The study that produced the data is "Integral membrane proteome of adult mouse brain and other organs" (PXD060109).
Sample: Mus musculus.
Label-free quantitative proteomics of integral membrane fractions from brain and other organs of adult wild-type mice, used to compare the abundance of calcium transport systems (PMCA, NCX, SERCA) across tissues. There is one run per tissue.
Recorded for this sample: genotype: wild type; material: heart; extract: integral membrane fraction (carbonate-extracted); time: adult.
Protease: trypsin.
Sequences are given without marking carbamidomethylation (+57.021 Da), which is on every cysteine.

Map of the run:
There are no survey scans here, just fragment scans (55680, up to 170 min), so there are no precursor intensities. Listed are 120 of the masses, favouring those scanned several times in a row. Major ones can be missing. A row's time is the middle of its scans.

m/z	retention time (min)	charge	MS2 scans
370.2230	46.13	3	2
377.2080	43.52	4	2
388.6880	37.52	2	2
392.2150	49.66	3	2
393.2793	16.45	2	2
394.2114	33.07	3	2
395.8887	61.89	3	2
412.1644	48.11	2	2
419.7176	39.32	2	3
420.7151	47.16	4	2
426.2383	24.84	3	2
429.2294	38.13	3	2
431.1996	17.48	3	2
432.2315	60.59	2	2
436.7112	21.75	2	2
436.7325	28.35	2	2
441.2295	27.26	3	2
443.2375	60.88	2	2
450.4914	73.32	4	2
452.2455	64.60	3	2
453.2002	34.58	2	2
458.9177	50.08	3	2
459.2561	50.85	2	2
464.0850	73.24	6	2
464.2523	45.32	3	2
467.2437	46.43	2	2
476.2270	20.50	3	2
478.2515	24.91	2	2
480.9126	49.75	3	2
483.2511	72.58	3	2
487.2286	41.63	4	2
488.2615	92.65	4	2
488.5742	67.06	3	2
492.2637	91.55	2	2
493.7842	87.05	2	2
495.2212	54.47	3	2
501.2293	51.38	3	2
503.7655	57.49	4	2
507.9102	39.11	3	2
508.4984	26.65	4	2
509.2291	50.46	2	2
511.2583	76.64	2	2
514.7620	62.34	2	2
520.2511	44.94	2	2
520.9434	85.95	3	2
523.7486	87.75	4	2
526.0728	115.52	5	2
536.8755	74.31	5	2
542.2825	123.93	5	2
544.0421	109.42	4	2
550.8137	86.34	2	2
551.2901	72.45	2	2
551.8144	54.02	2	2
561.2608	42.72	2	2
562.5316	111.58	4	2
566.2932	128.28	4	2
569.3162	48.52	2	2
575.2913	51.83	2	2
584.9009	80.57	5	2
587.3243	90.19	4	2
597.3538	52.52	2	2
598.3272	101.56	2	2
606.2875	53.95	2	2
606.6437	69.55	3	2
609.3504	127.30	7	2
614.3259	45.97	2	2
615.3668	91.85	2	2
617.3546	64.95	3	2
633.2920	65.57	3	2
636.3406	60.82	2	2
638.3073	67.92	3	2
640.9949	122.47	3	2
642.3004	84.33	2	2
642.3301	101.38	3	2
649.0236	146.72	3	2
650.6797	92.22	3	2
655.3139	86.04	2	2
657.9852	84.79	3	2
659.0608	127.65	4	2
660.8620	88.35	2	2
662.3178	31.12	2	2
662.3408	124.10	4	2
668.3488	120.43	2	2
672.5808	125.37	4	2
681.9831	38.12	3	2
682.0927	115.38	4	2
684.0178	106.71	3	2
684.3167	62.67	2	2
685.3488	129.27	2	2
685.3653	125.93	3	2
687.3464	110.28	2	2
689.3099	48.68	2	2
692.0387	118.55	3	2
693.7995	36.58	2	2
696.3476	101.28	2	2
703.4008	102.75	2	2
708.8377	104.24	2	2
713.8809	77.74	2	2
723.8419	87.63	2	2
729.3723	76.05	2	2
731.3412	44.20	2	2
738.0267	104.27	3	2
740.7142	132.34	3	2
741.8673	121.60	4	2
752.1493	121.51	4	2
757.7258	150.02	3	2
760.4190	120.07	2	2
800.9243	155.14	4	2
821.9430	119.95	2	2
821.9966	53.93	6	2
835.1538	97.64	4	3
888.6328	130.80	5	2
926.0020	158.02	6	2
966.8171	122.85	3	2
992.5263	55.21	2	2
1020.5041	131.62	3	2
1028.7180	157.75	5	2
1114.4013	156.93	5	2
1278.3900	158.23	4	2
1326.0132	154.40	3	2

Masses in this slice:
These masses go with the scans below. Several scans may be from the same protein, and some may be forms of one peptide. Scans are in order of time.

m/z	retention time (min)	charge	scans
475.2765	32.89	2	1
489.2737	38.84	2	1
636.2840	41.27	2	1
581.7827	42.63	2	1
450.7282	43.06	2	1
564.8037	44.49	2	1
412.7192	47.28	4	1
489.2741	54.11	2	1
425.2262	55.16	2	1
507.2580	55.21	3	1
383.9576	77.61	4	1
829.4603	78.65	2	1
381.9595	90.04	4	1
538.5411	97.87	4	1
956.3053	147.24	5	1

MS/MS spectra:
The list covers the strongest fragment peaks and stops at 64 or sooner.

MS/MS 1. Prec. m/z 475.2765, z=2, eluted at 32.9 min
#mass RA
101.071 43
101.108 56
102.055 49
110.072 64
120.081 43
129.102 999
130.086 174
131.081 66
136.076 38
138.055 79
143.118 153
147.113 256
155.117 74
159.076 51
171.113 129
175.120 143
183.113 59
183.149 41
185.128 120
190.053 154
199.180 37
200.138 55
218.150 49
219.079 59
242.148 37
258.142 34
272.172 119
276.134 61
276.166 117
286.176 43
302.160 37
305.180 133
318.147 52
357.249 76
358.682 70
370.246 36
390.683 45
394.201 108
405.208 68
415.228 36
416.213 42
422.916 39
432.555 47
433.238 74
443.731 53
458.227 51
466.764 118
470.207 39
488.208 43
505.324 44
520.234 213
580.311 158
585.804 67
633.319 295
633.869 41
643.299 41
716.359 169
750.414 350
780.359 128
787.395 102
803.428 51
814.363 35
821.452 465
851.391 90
Ions assigned: Imm-Q 101.071; a1 101.108; Imm-F 120.081; y1-H2O 129.102; y1-NH3 130.086; y1 147.113; b2-NH3 183.113; b2 200.138; y2 218.150; int AGI 242.148; y3 305.180; b4 370.246; y4-H2O 415.228; y4-NH3 416.213; y4 433.238; prec-NH3++ 466.764; y5 580.311; y7 750.414; b8 803.428; y8 821.452
Rank 1: KAGIFQSAK (prob. 99%)
Source protein: Cytochrome c oxidase subunit 6C (Cox6c, Q9CPQ1)
Looks chimeric with: VAM[Oxidation]IDETR/2 at m/z 475.73, with b2 171.113; y1 175.120; y2 276.166; b3 318.147; y3 405.208; y4 520.234; y5 633.319; y6 780.359; y7 851.391

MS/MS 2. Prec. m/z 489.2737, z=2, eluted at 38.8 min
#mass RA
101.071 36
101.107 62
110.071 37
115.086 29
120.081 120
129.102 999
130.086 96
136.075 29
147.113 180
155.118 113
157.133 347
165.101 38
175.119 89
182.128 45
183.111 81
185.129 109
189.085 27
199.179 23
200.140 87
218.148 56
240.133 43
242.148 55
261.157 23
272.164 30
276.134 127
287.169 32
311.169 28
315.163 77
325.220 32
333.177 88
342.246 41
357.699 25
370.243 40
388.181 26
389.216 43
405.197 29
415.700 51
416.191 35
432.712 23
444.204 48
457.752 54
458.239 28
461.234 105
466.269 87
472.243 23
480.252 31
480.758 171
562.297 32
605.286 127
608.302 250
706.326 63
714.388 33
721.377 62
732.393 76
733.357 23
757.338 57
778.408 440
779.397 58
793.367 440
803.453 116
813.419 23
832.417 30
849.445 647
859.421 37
Relative to scan 1, this peptide measures about 27.99 Da heavier. The peaks in common include scan 1's b2, b4, y1 and y2. Moved by the same mass: scan 1's y3 to 333.177, y4 to 461.234, y5 to 608.302, y7 to 778.408, y8 to 849.445.
Ions assigned: Imm-Q 101.071; a1 101.107; Imm-F 120.081; y1-H2O 129.102; y1-NH3 130.086; y1 147.113; b2-H2O 182.128; b2-NH3 183.111; b2 200.140; y2 218.148; b3-NH3 240.133; int AGI 242.148; int IF 261.157; int FQ 276.134; y3-H2O 315.163; y3 333.177; a4 342.246; b4 370.243; int IFQ 389.216; y4-NH3 444.204; y4 461.234; prec-NH3++ 480.758; y5 608.302; y6 721.377; y7 778.408; b8-H2O 813.419; y8-NH3 832.417; y8 849.445
Rank 1: KAGIFQS[Formyl]AK (prob. 85%) or another sequence or form (prob. 15%)
Source protein: Cytochrome c oxidase subunit 6C (Cox6c, Q9CPQ1)

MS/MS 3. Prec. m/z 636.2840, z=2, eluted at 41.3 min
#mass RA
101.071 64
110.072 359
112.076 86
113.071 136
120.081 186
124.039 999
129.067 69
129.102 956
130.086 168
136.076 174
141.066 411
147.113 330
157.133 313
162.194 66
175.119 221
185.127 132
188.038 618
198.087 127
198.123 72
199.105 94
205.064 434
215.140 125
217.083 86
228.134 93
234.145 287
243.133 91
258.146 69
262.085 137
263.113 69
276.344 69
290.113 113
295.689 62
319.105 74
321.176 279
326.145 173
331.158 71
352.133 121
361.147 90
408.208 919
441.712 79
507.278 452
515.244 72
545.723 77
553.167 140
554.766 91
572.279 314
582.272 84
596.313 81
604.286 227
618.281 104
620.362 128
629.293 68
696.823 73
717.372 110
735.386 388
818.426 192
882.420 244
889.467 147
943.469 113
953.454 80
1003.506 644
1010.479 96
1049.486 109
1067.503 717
Ions assigned: y1-H2O 129.102; y1-NH3 130.086; b2-CH4SO 141.066; y1 147.113; b3-CH4SO 198.087; b2 205.064; y2 234.145; b3 262.085; b4 319.105; y3 321.176; b5-CH4SO 326.145; y4 408.208; y8++ 441.712; y5 507.278; prec-CH4SO++ 604.286; y6 620.362; y7-H2O 717.372; y7 735.386; y8-CH4SO 818.426; y8 882.420; y9 953.454; y11-CH4SO 1003.506; y10 1010.479; y11-H2O 1049.486; y11 1067.503
Rank 1: GM[Oxidation]GGAM[Oxidation]DLVSSSK (prob. 99%)
Source protein: Succinyl-CoA:3-ketoacid coenzyme A transferase 1, mitochondrial (Oxct1, Q9D0K2)

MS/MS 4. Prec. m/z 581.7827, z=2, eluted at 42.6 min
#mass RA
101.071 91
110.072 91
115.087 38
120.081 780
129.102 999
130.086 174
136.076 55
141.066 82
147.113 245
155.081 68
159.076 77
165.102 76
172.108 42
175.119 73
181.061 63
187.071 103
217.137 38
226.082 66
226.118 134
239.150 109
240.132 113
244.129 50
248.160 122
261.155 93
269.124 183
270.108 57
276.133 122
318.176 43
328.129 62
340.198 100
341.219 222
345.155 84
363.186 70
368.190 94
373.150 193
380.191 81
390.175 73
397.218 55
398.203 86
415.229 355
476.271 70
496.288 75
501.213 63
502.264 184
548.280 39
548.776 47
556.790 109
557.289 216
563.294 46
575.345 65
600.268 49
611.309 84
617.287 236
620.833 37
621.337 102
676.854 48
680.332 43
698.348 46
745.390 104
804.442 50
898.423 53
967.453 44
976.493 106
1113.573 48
Ions assigned: Imm-Q 101.071; y1-H2O 129.102; y1-NH3 130.086; y1 147.113; a2 159.076; b2 187.071; b3-H2O 226.082; y2 248.160; y3 363.186; y4 476.271; y5 575.345; y7 804.442; y9 976.493
Rank 1: ADGS[Formyl]TQVIDTK (prob. 85%) or another sequence or form (prob. 15%)
Source protein: Dihydrolipoyl dehydrogenase, mitochondrial (Dld, O08749)

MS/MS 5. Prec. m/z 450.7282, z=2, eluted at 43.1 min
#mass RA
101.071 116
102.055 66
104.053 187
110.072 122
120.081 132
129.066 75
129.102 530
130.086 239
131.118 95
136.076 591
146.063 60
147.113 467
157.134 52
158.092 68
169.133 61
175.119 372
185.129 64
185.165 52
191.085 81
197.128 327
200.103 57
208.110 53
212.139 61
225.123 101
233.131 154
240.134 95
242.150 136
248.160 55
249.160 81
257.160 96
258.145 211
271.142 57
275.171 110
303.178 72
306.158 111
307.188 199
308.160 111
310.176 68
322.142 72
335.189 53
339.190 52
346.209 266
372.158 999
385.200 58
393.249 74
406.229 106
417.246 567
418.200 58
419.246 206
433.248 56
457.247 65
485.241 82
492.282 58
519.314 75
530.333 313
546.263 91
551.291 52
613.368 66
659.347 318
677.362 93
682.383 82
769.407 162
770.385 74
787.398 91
Ions assigned: Imm-M 104.053; y1-H2O 129.102; y1-NH3 130.086; Imm-Y 136.076; y1 147.113; a2 191.085; y2 248.160; y3 335.189; y4 406.229; y5 519.314; y6 682.383; y7 769.407
Rank 1: MSYIASTK (prob. 99%)
Source protein: Catenin alpha-3 (Ctnna3, Q65CL1)

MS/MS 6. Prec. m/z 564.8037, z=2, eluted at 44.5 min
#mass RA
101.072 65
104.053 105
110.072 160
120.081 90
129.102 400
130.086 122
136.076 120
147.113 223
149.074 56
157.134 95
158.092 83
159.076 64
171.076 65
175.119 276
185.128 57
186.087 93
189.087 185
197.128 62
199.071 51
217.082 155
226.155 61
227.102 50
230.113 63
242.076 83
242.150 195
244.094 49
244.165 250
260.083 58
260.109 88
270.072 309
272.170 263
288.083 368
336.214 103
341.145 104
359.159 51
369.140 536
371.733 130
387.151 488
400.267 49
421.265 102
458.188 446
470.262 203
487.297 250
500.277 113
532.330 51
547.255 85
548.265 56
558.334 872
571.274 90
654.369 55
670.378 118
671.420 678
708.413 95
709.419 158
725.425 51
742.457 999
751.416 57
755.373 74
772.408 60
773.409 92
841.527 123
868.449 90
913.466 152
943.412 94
Ions assigned: int AI-CO 157.134; y1-NH3 158.092; int AS 159.076; y1 175.119; int AI 185.128; int KP 226.155; b3-H2O 270.072; y2 272.170; b3 288.083; y6++ 336.214; a4 359.159; b4-H2O 369.140; y7++ 371.733; b4 387.151; y3 400.267; y8++ 421.265; b5 458.188; y4 487.297; y5 558.334; b6 571.274; y6 671.420; y7-NH3 725.425; y7 742.457; y8 841.527
Rank 1: [Formyl]-DGSVAIASKPR (prob. 85%) or another sequence or form (prob. 15%)
Source protein: Succinyl-CoA:3-ketoacid coenzyme A transferase 1, mitochondrial (Oxct1, Q9D0K2)

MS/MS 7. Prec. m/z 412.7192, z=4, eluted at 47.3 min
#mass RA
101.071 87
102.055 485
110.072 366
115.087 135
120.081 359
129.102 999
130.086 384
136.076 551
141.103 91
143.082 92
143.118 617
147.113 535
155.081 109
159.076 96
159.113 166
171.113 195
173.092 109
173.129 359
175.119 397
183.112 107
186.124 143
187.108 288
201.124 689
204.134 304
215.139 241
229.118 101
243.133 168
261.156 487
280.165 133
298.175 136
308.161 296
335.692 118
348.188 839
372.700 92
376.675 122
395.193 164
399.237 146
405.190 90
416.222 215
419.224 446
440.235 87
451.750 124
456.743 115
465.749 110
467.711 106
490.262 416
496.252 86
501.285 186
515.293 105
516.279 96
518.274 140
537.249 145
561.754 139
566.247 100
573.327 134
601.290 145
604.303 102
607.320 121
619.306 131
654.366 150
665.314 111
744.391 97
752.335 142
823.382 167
Ions assigned: Imm-E 102.055; y1-H2O 129.102; y1-NH3 130.086; y1 147.113; y2-H2O 186.124; y2-NH3 187.108; y2 204.134; y3 261.156; y4 348.188; b7++ 372.700; y5 419.224; b9-H2O++ 456.743; b9++ 465.749; y6 490.262; b5 516.279; y7-H2O 601.290; y7 619.306; b7 744.391
Rank 1: KSDGKIDVSVEAASGGK (prob. 99%)
Source protein: Dihydrolipoyl dehydrogenase, mitochondrial (Dld, O08749)

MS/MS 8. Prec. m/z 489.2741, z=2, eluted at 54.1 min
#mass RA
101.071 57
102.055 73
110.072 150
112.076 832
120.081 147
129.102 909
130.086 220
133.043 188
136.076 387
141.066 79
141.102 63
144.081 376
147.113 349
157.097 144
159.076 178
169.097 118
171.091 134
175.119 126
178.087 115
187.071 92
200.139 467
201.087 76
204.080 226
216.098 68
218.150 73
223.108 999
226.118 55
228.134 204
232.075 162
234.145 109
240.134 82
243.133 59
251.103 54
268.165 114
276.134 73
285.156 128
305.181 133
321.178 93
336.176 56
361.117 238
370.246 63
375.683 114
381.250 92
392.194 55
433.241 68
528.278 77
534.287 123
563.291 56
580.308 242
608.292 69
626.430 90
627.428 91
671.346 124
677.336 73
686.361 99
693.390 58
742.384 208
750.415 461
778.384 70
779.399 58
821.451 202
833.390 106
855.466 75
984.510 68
Relative to scan 1, this peptide measures about 28.00 Da heavier. Shared peaks include scan 1's y1, y2, y3, y4, y5, y7 and y8. Shifted by that mass: that scan's b2 to 228.134.
Ions assigned: Imm-Q 101.071; Imm-F 120.081; a1 129.102; y1-NH3 130.086; y1 147.113; b1 157.097; a2 200.139; y2 218.150; b2 228.134; b3 285.156; y3 305.181; y4 433.241; b5-NH3 528.278; y5 580.308; y6 693.390; b7-H2O 742.384; y7 750.415; y8 821.451
Rank 1: [Formyl]-KAGIFQSAK (prob. 75%) or K[Formyl]AGIFQSAK (prob. 15%)
Too few site-determining ions to place the modification firmly.
Source protein: Cytochrome c oxidase subunit 6C (Cox6c, Q9CPQ1)

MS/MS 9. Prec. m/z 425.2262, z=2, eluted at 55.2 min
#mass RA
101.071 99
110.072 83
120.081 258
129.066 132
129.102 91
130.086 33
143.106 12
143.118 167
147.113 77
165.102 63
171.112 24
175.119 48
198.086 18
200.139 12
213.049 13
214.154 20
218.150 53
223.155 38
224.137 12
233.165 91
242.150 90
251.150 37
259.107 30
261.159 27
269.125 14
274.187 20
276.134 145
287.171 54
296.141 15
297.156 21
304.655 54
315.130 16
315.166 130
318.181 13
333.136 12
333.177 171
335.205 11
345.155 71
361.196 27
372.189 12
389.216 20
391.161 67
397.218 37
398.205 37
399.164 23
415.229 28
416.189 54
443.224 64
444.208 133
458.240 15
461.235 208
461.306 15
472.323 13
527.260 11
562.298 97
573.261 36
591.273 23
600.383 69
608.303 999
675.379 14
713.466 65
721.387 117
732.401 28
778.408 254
Compared with scan 2, this peptide measures about 128.10 Da lighter. Shared peaks include scan 2's y1, y2, y3, y4, y5, y6 and y7. Shifted by that mass: that scan's b4 to 242.150 (b3 here).
Ions assigned: a2 101.071; Imm-F 120.081; b2 129.066; y1-H2O 129.102; y1-NH3 130.086; int GI-CO 143.118; y1 147.113; int GI 171.112; y2-H2O 200.139; a3 214.154; y2 218.150; b3-H2O 224.137; int IF-CO 233.165; b3 242.150; int IF 261.159; int FQ 276.134; y5-NH3++ 296.141; y5++ 304.655; int QS[Formyl]A 315.130; y3-H2O 315.166; int GIF 318.181; y3 333.177; y6++ 361.196; b4 389.216; int FQS[Formyl] 391.161; y4-H2O 443.224; y4-NH3 444.208; y4 461.235; y5-NH3 591.273; y5 608.303; y6 721.387; y7 778.408
Rank 1: AGIFQS[Formyl]AK (prob. 90%)
Source protein: Cytochrome c oxidase subunit 6C (Cox6c, Q9CPQ1)

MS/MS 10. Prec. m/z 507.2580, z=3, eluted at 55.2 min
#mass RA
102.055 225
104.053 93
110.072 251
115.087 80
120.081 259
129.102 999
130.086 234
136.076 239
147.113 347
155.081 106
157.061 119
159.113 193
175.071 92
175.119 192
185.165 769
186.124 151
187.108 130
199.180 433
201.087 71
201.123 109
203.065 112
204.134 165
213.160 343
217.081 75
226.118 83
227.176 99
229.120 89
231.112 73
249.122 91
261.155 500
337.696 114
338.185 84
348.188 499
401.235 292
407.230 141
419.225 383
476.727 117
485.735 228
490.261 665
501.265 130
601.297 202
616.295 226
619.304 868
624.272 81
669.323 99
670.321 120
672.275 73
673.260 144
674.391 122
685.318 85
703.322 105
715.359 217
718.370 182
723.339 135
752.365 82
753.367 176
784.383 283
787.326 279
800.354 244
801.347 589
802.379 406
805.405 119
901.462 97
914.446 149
Compared with scan 7, this peptide measures about 128.10 Da lighter. The peaks in common include scan 7's y1, y2, y3, y4, y5, y6 and y7. Moved by the same mass: scan 7's b7 to 616.295 (b6 here).
Ions assigned: Imm-E 102.055; y1-H2O 129.102; y1-NH3 130.086; y1 147.113; a2 175.071; y2-H2O 186.124; y2-NH3 187.108; int EA 201.087; int ID-CO 201.123; b2 203.065; y2 204.134; int ID 229.120; y3 261.155; y4 348.188; y5 419.225; y6 490.261; b5 501.265; y7-H2O 601.297; b6 616.295; y7 619.304; b7 715.359; y8 718.370; b8-H2O 784.383; y9 805.405; b9 901.462
Rank 1: SDGKIDVSVEAASGGK (prob. 99%)
Source protein: Dihydrolipoyl dehydrogenase, mitochondrial (Dld, O08749)

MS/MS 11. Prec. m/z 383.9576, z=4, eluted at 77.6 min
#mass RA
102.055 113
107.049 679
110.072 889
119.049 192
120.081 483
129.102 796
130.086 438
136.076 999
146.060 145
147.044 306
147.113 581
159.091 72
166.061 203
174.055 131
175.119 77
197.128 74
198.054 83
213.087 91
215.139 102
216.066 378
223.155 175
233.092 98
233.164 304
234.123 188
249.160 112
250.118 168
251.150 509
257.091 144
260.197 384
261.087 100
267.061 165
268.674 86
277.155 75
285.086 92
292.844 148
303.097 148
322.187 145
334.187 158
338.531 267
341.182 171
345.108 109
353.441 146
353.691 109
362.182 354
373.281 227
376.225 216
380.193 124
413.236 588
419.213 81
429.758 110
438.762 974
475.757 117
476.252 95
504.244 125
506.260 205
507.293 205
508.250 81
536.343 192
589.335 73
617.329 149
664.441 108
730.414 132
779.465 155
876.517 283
Ions assigned: Imm-E 102.055; Imm-H 110.072; y1-H2O 129.102; y1-NH3 130.086; Imm-Y 136.076; y1 147.113; int PD 213.087; int LH-CO 223.155; int YI-CO 249.160; a2 250.118; int LH 251.150; y2 260.197; b2-NH3 261.087; y4++ 268.674; int YI 277.155; y7+++ 292.844; y8+++ 338.531; int PDK 341.182; int ELH-H2O 362.182; y3 373.281; y9+++ 376.225; int ELH 380.193; y7-H2O++ 429.758; y7++ 438.762; int PDKY 504.244; y8++ 507.293; y4 536.343; int PDKYI 617.329; y5 664.441; int PDKYIL 730.414; y6 779.465; y7 876.517
Rank 1: NYELHPDKYILK (prob. 99%)
Source protein: Cathepsin D (Ctsd, P18242)

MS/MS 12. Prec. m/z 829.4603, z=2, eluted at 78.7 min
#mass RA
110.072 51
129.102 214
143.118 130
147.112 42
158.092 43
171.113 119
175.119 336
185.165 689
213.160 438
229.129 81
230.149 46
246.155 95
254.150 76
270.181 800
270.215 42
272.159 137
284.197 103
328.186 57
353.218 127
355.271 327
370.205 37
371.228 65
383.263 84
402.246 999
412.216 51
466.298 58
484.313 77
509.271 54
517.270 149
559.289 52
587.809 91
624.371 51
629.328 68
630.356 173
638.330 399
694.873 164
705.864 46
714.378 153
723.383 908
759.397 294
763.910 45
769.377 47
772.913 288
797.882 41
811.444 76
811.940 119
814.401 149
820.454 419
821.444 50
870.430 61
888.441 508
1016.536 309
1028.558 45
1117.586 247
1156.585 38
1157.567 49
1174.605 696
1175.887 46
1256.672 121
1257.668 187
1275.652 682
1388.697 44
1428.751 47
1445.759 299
Ions assigned: int GL-CO 143.118; y1-NH3 158.092; int GL 171.113; y1 175.119; a2 185.165; b2 213.160; y2-NH3 229.129; int TK 230.149; y2 246.155; int GLT-H2O 254.150; b3 270.181; int GLT 272.159; a4 355.271; int VGLT 371.228; b4 383.263; y4 402.246; b5-H2O 466.298; b5 484.313; y5 517.270; y11++ 587.809; b7-H2O 624.371; y12-H2O++ 629.328; y6 630.356; y12++ 638.330; y13++ 694.873; y14-H2O++ 714.378; y14++ 723.383; y7 759.397; y15-H2O++ 763.910; y15++ 772.913; prec-H2O++ 820.454; y8-H2O 870.430; y8 888.441; y9 1016.536; b10 1028.558; y10 1117.586; y11-H2O 1156.585; y11 1174.605; b12 1256.672; b12 isotope 1257.668; y12 1275.652; y14 1445.759
Rank 1: LVGLTGTKEEIDGVAR (prob. 99%)
Source protein: Protein SCO1 homolog, mitochondrial (Sco1, Q5SUC9)

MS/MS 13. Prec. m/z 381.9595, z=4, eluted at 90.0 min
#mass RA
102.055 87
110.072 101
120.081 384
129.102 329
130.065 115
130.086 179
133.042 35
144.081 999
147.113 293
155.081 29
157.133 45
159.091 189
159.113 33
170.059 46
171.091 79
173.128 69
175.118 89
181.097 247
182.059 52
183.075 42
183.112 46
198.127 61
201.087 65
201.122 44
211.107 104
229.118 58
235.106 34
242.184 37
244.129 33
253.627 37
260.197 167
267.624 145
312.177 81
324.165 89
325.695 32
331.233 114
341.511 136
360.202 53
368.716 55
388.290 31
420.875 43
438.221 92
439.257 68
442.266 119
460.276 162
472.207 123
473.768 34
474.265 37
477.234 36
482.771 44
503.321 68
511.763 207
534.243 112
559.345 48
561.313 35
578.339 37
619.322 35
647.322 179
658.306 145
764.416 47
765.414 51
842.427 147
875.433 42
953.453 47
Ions assigned: Imm-H 110.072; Imm-F 120.081; y1-H2O 129.102; y1-NH3 130.086; y1 147.113; y2-H2O 242.184; y2 260.197; b4++ 267.624; b5++ 324.165; y5++ 325.695; b8+++ 341.511; y3 388.290; b7++ 438.221; int PDLI 439.257; y4 503.321; b8++ 511.763; b4 534.243; b5 647.322; y6 765.414; b7 875.433
Rank 1: [Formyl]-HRPDLIDFDKLK (prob. 80%) or another sequence or form (prob. 20%)
Source protein: Spectrin beta chain, non-erythrocytic 1 (Sptbn1, Q62261) (or a close relative), if the peptide is right

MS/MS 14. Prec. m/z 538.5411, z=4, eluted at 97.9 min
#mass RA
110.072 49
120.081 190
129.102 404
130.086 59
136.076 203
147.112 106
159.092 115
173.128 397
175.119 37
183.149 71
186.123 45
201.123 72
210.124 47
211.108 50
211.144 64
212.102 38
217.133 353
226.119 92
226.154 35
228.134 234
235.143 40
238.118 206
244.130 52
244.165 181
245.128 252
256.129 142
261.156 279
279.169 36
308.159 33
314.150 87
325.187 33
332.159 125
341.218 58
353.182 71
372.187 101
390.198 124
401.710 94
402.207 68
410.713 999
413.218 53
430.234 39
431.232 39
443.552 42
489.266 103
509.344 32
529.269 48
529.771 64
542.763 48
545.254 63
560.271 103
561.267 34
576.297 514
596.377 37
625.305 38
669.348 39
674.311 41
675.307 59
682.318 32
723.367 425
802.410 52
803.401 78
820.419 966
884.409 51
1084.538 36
Ions assigned: Imm-H 110.072; Imm-F 120.081; y1-H2O 129.102; y1-NH3 130.086; y1 147.112; a2 173.128; b2 201.123; y2-H2O 226.154; y2 244.165; y4 430.234; y12+++ 443.552; y10++ 542.763; y5 545.254; b6 596.377; y6 682.318; y8 884.409; y10 1084.538
Rank 1: SIGKPLLGGPFSLTTHN[Deamidated]GEPK (prob. 95%)
Source protein: Protein SCO1 homolog, mitochondrial (Sco1, Q5SUC9)

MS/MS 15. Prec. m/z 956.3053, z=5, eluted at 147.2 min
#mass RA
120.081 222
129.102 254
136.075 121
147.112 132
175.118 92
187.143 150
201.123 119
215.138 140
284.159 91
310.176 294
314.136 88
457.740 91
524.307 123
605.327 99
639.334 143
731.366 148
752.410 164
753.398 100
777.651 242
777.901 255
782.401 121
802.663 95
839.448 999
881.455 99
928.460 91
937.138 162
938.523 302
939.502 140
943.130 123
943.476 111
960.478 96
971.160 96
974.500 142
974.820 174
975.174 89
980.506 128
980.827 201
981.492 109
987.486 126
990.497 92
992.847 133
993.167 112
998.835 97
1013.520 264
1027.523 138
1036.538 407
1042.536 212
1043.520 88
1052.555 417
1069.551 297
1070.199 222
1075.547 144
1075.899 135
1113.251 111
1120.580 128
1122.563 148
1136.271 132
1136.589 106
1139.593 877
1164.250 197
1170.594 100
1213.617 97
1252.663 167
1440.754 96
Ions assigned: none made
Rank 1: unassigned

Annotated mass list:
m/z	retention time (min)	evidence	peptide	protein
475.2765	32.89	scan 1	KAGIFQSAK	Cox6c
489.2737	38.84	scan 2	KAGIFQS[Formyl]AK	Cox6c
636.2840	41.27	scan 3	GM[Oxidation]GGAM[Oxidation]DLVSSSK	Oxct1
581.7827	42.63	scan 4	ADGS[Formyl]TQVIDTK	Dld
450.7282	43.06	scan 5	MSYIASTK	Ctnna3
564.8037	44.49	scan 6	[Formyl]-DGSVAIASKPR	Oxct1
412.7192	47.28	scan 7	KSDGKIDVSVEAASGGK	Dld
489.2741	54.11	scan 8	[Formyl]-KAGIFQSAK (site uncertain)	Cox6c
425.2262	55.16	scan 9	AGIFQS[Formyl]AK	Cox6c
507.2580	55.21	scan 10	SDGKIDVSVEAASGGK	Dld
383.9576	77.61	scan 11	NYELHPDKYILK	Ctsd
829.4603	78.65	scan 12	LVGLTGTKEEIDGVAR	Sco1
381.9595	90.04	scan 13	[Formyl]-HRPDLIDFDKLK (uncertain)	Sptbn1 (or a close relative), if the peptide is right
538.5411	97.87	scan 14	SIGKPLLGGPFSLTTHN[Deamidated]GEPK	Sco1
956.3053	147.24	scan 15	unlabelled	-

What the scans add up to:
- Scans 1, 2, 8 and 9: 2 peptides of Cytochrome c oxidase subunit 6C (Cox6c, Q9CPQ1). These scans cover residues 68-76 of its 76 residues.
- Scans 3 and 6: 2 peptides of Succinyl-CoA:3-ketoacid coenzyme A transferase 1, mitochondrial (Oxct1, Q9D0K2). These scans cover residues 177-187 and 422-434 of its 520 residues.
- Scans 4, 7 and 10: 3 peptides of Dihydrolipoyl dehydrogenase, mitochondrial (Dld, O08749). These scans cover residues 167-177 and 284-300 of its 509 residues.
- Scans 12 and 14: 2 peptides of Protein SCO1 homolog, mitochondrial (Sco1, Q5SUC9). These scans cover residues 113-133 and 207-222 of its 284 residues.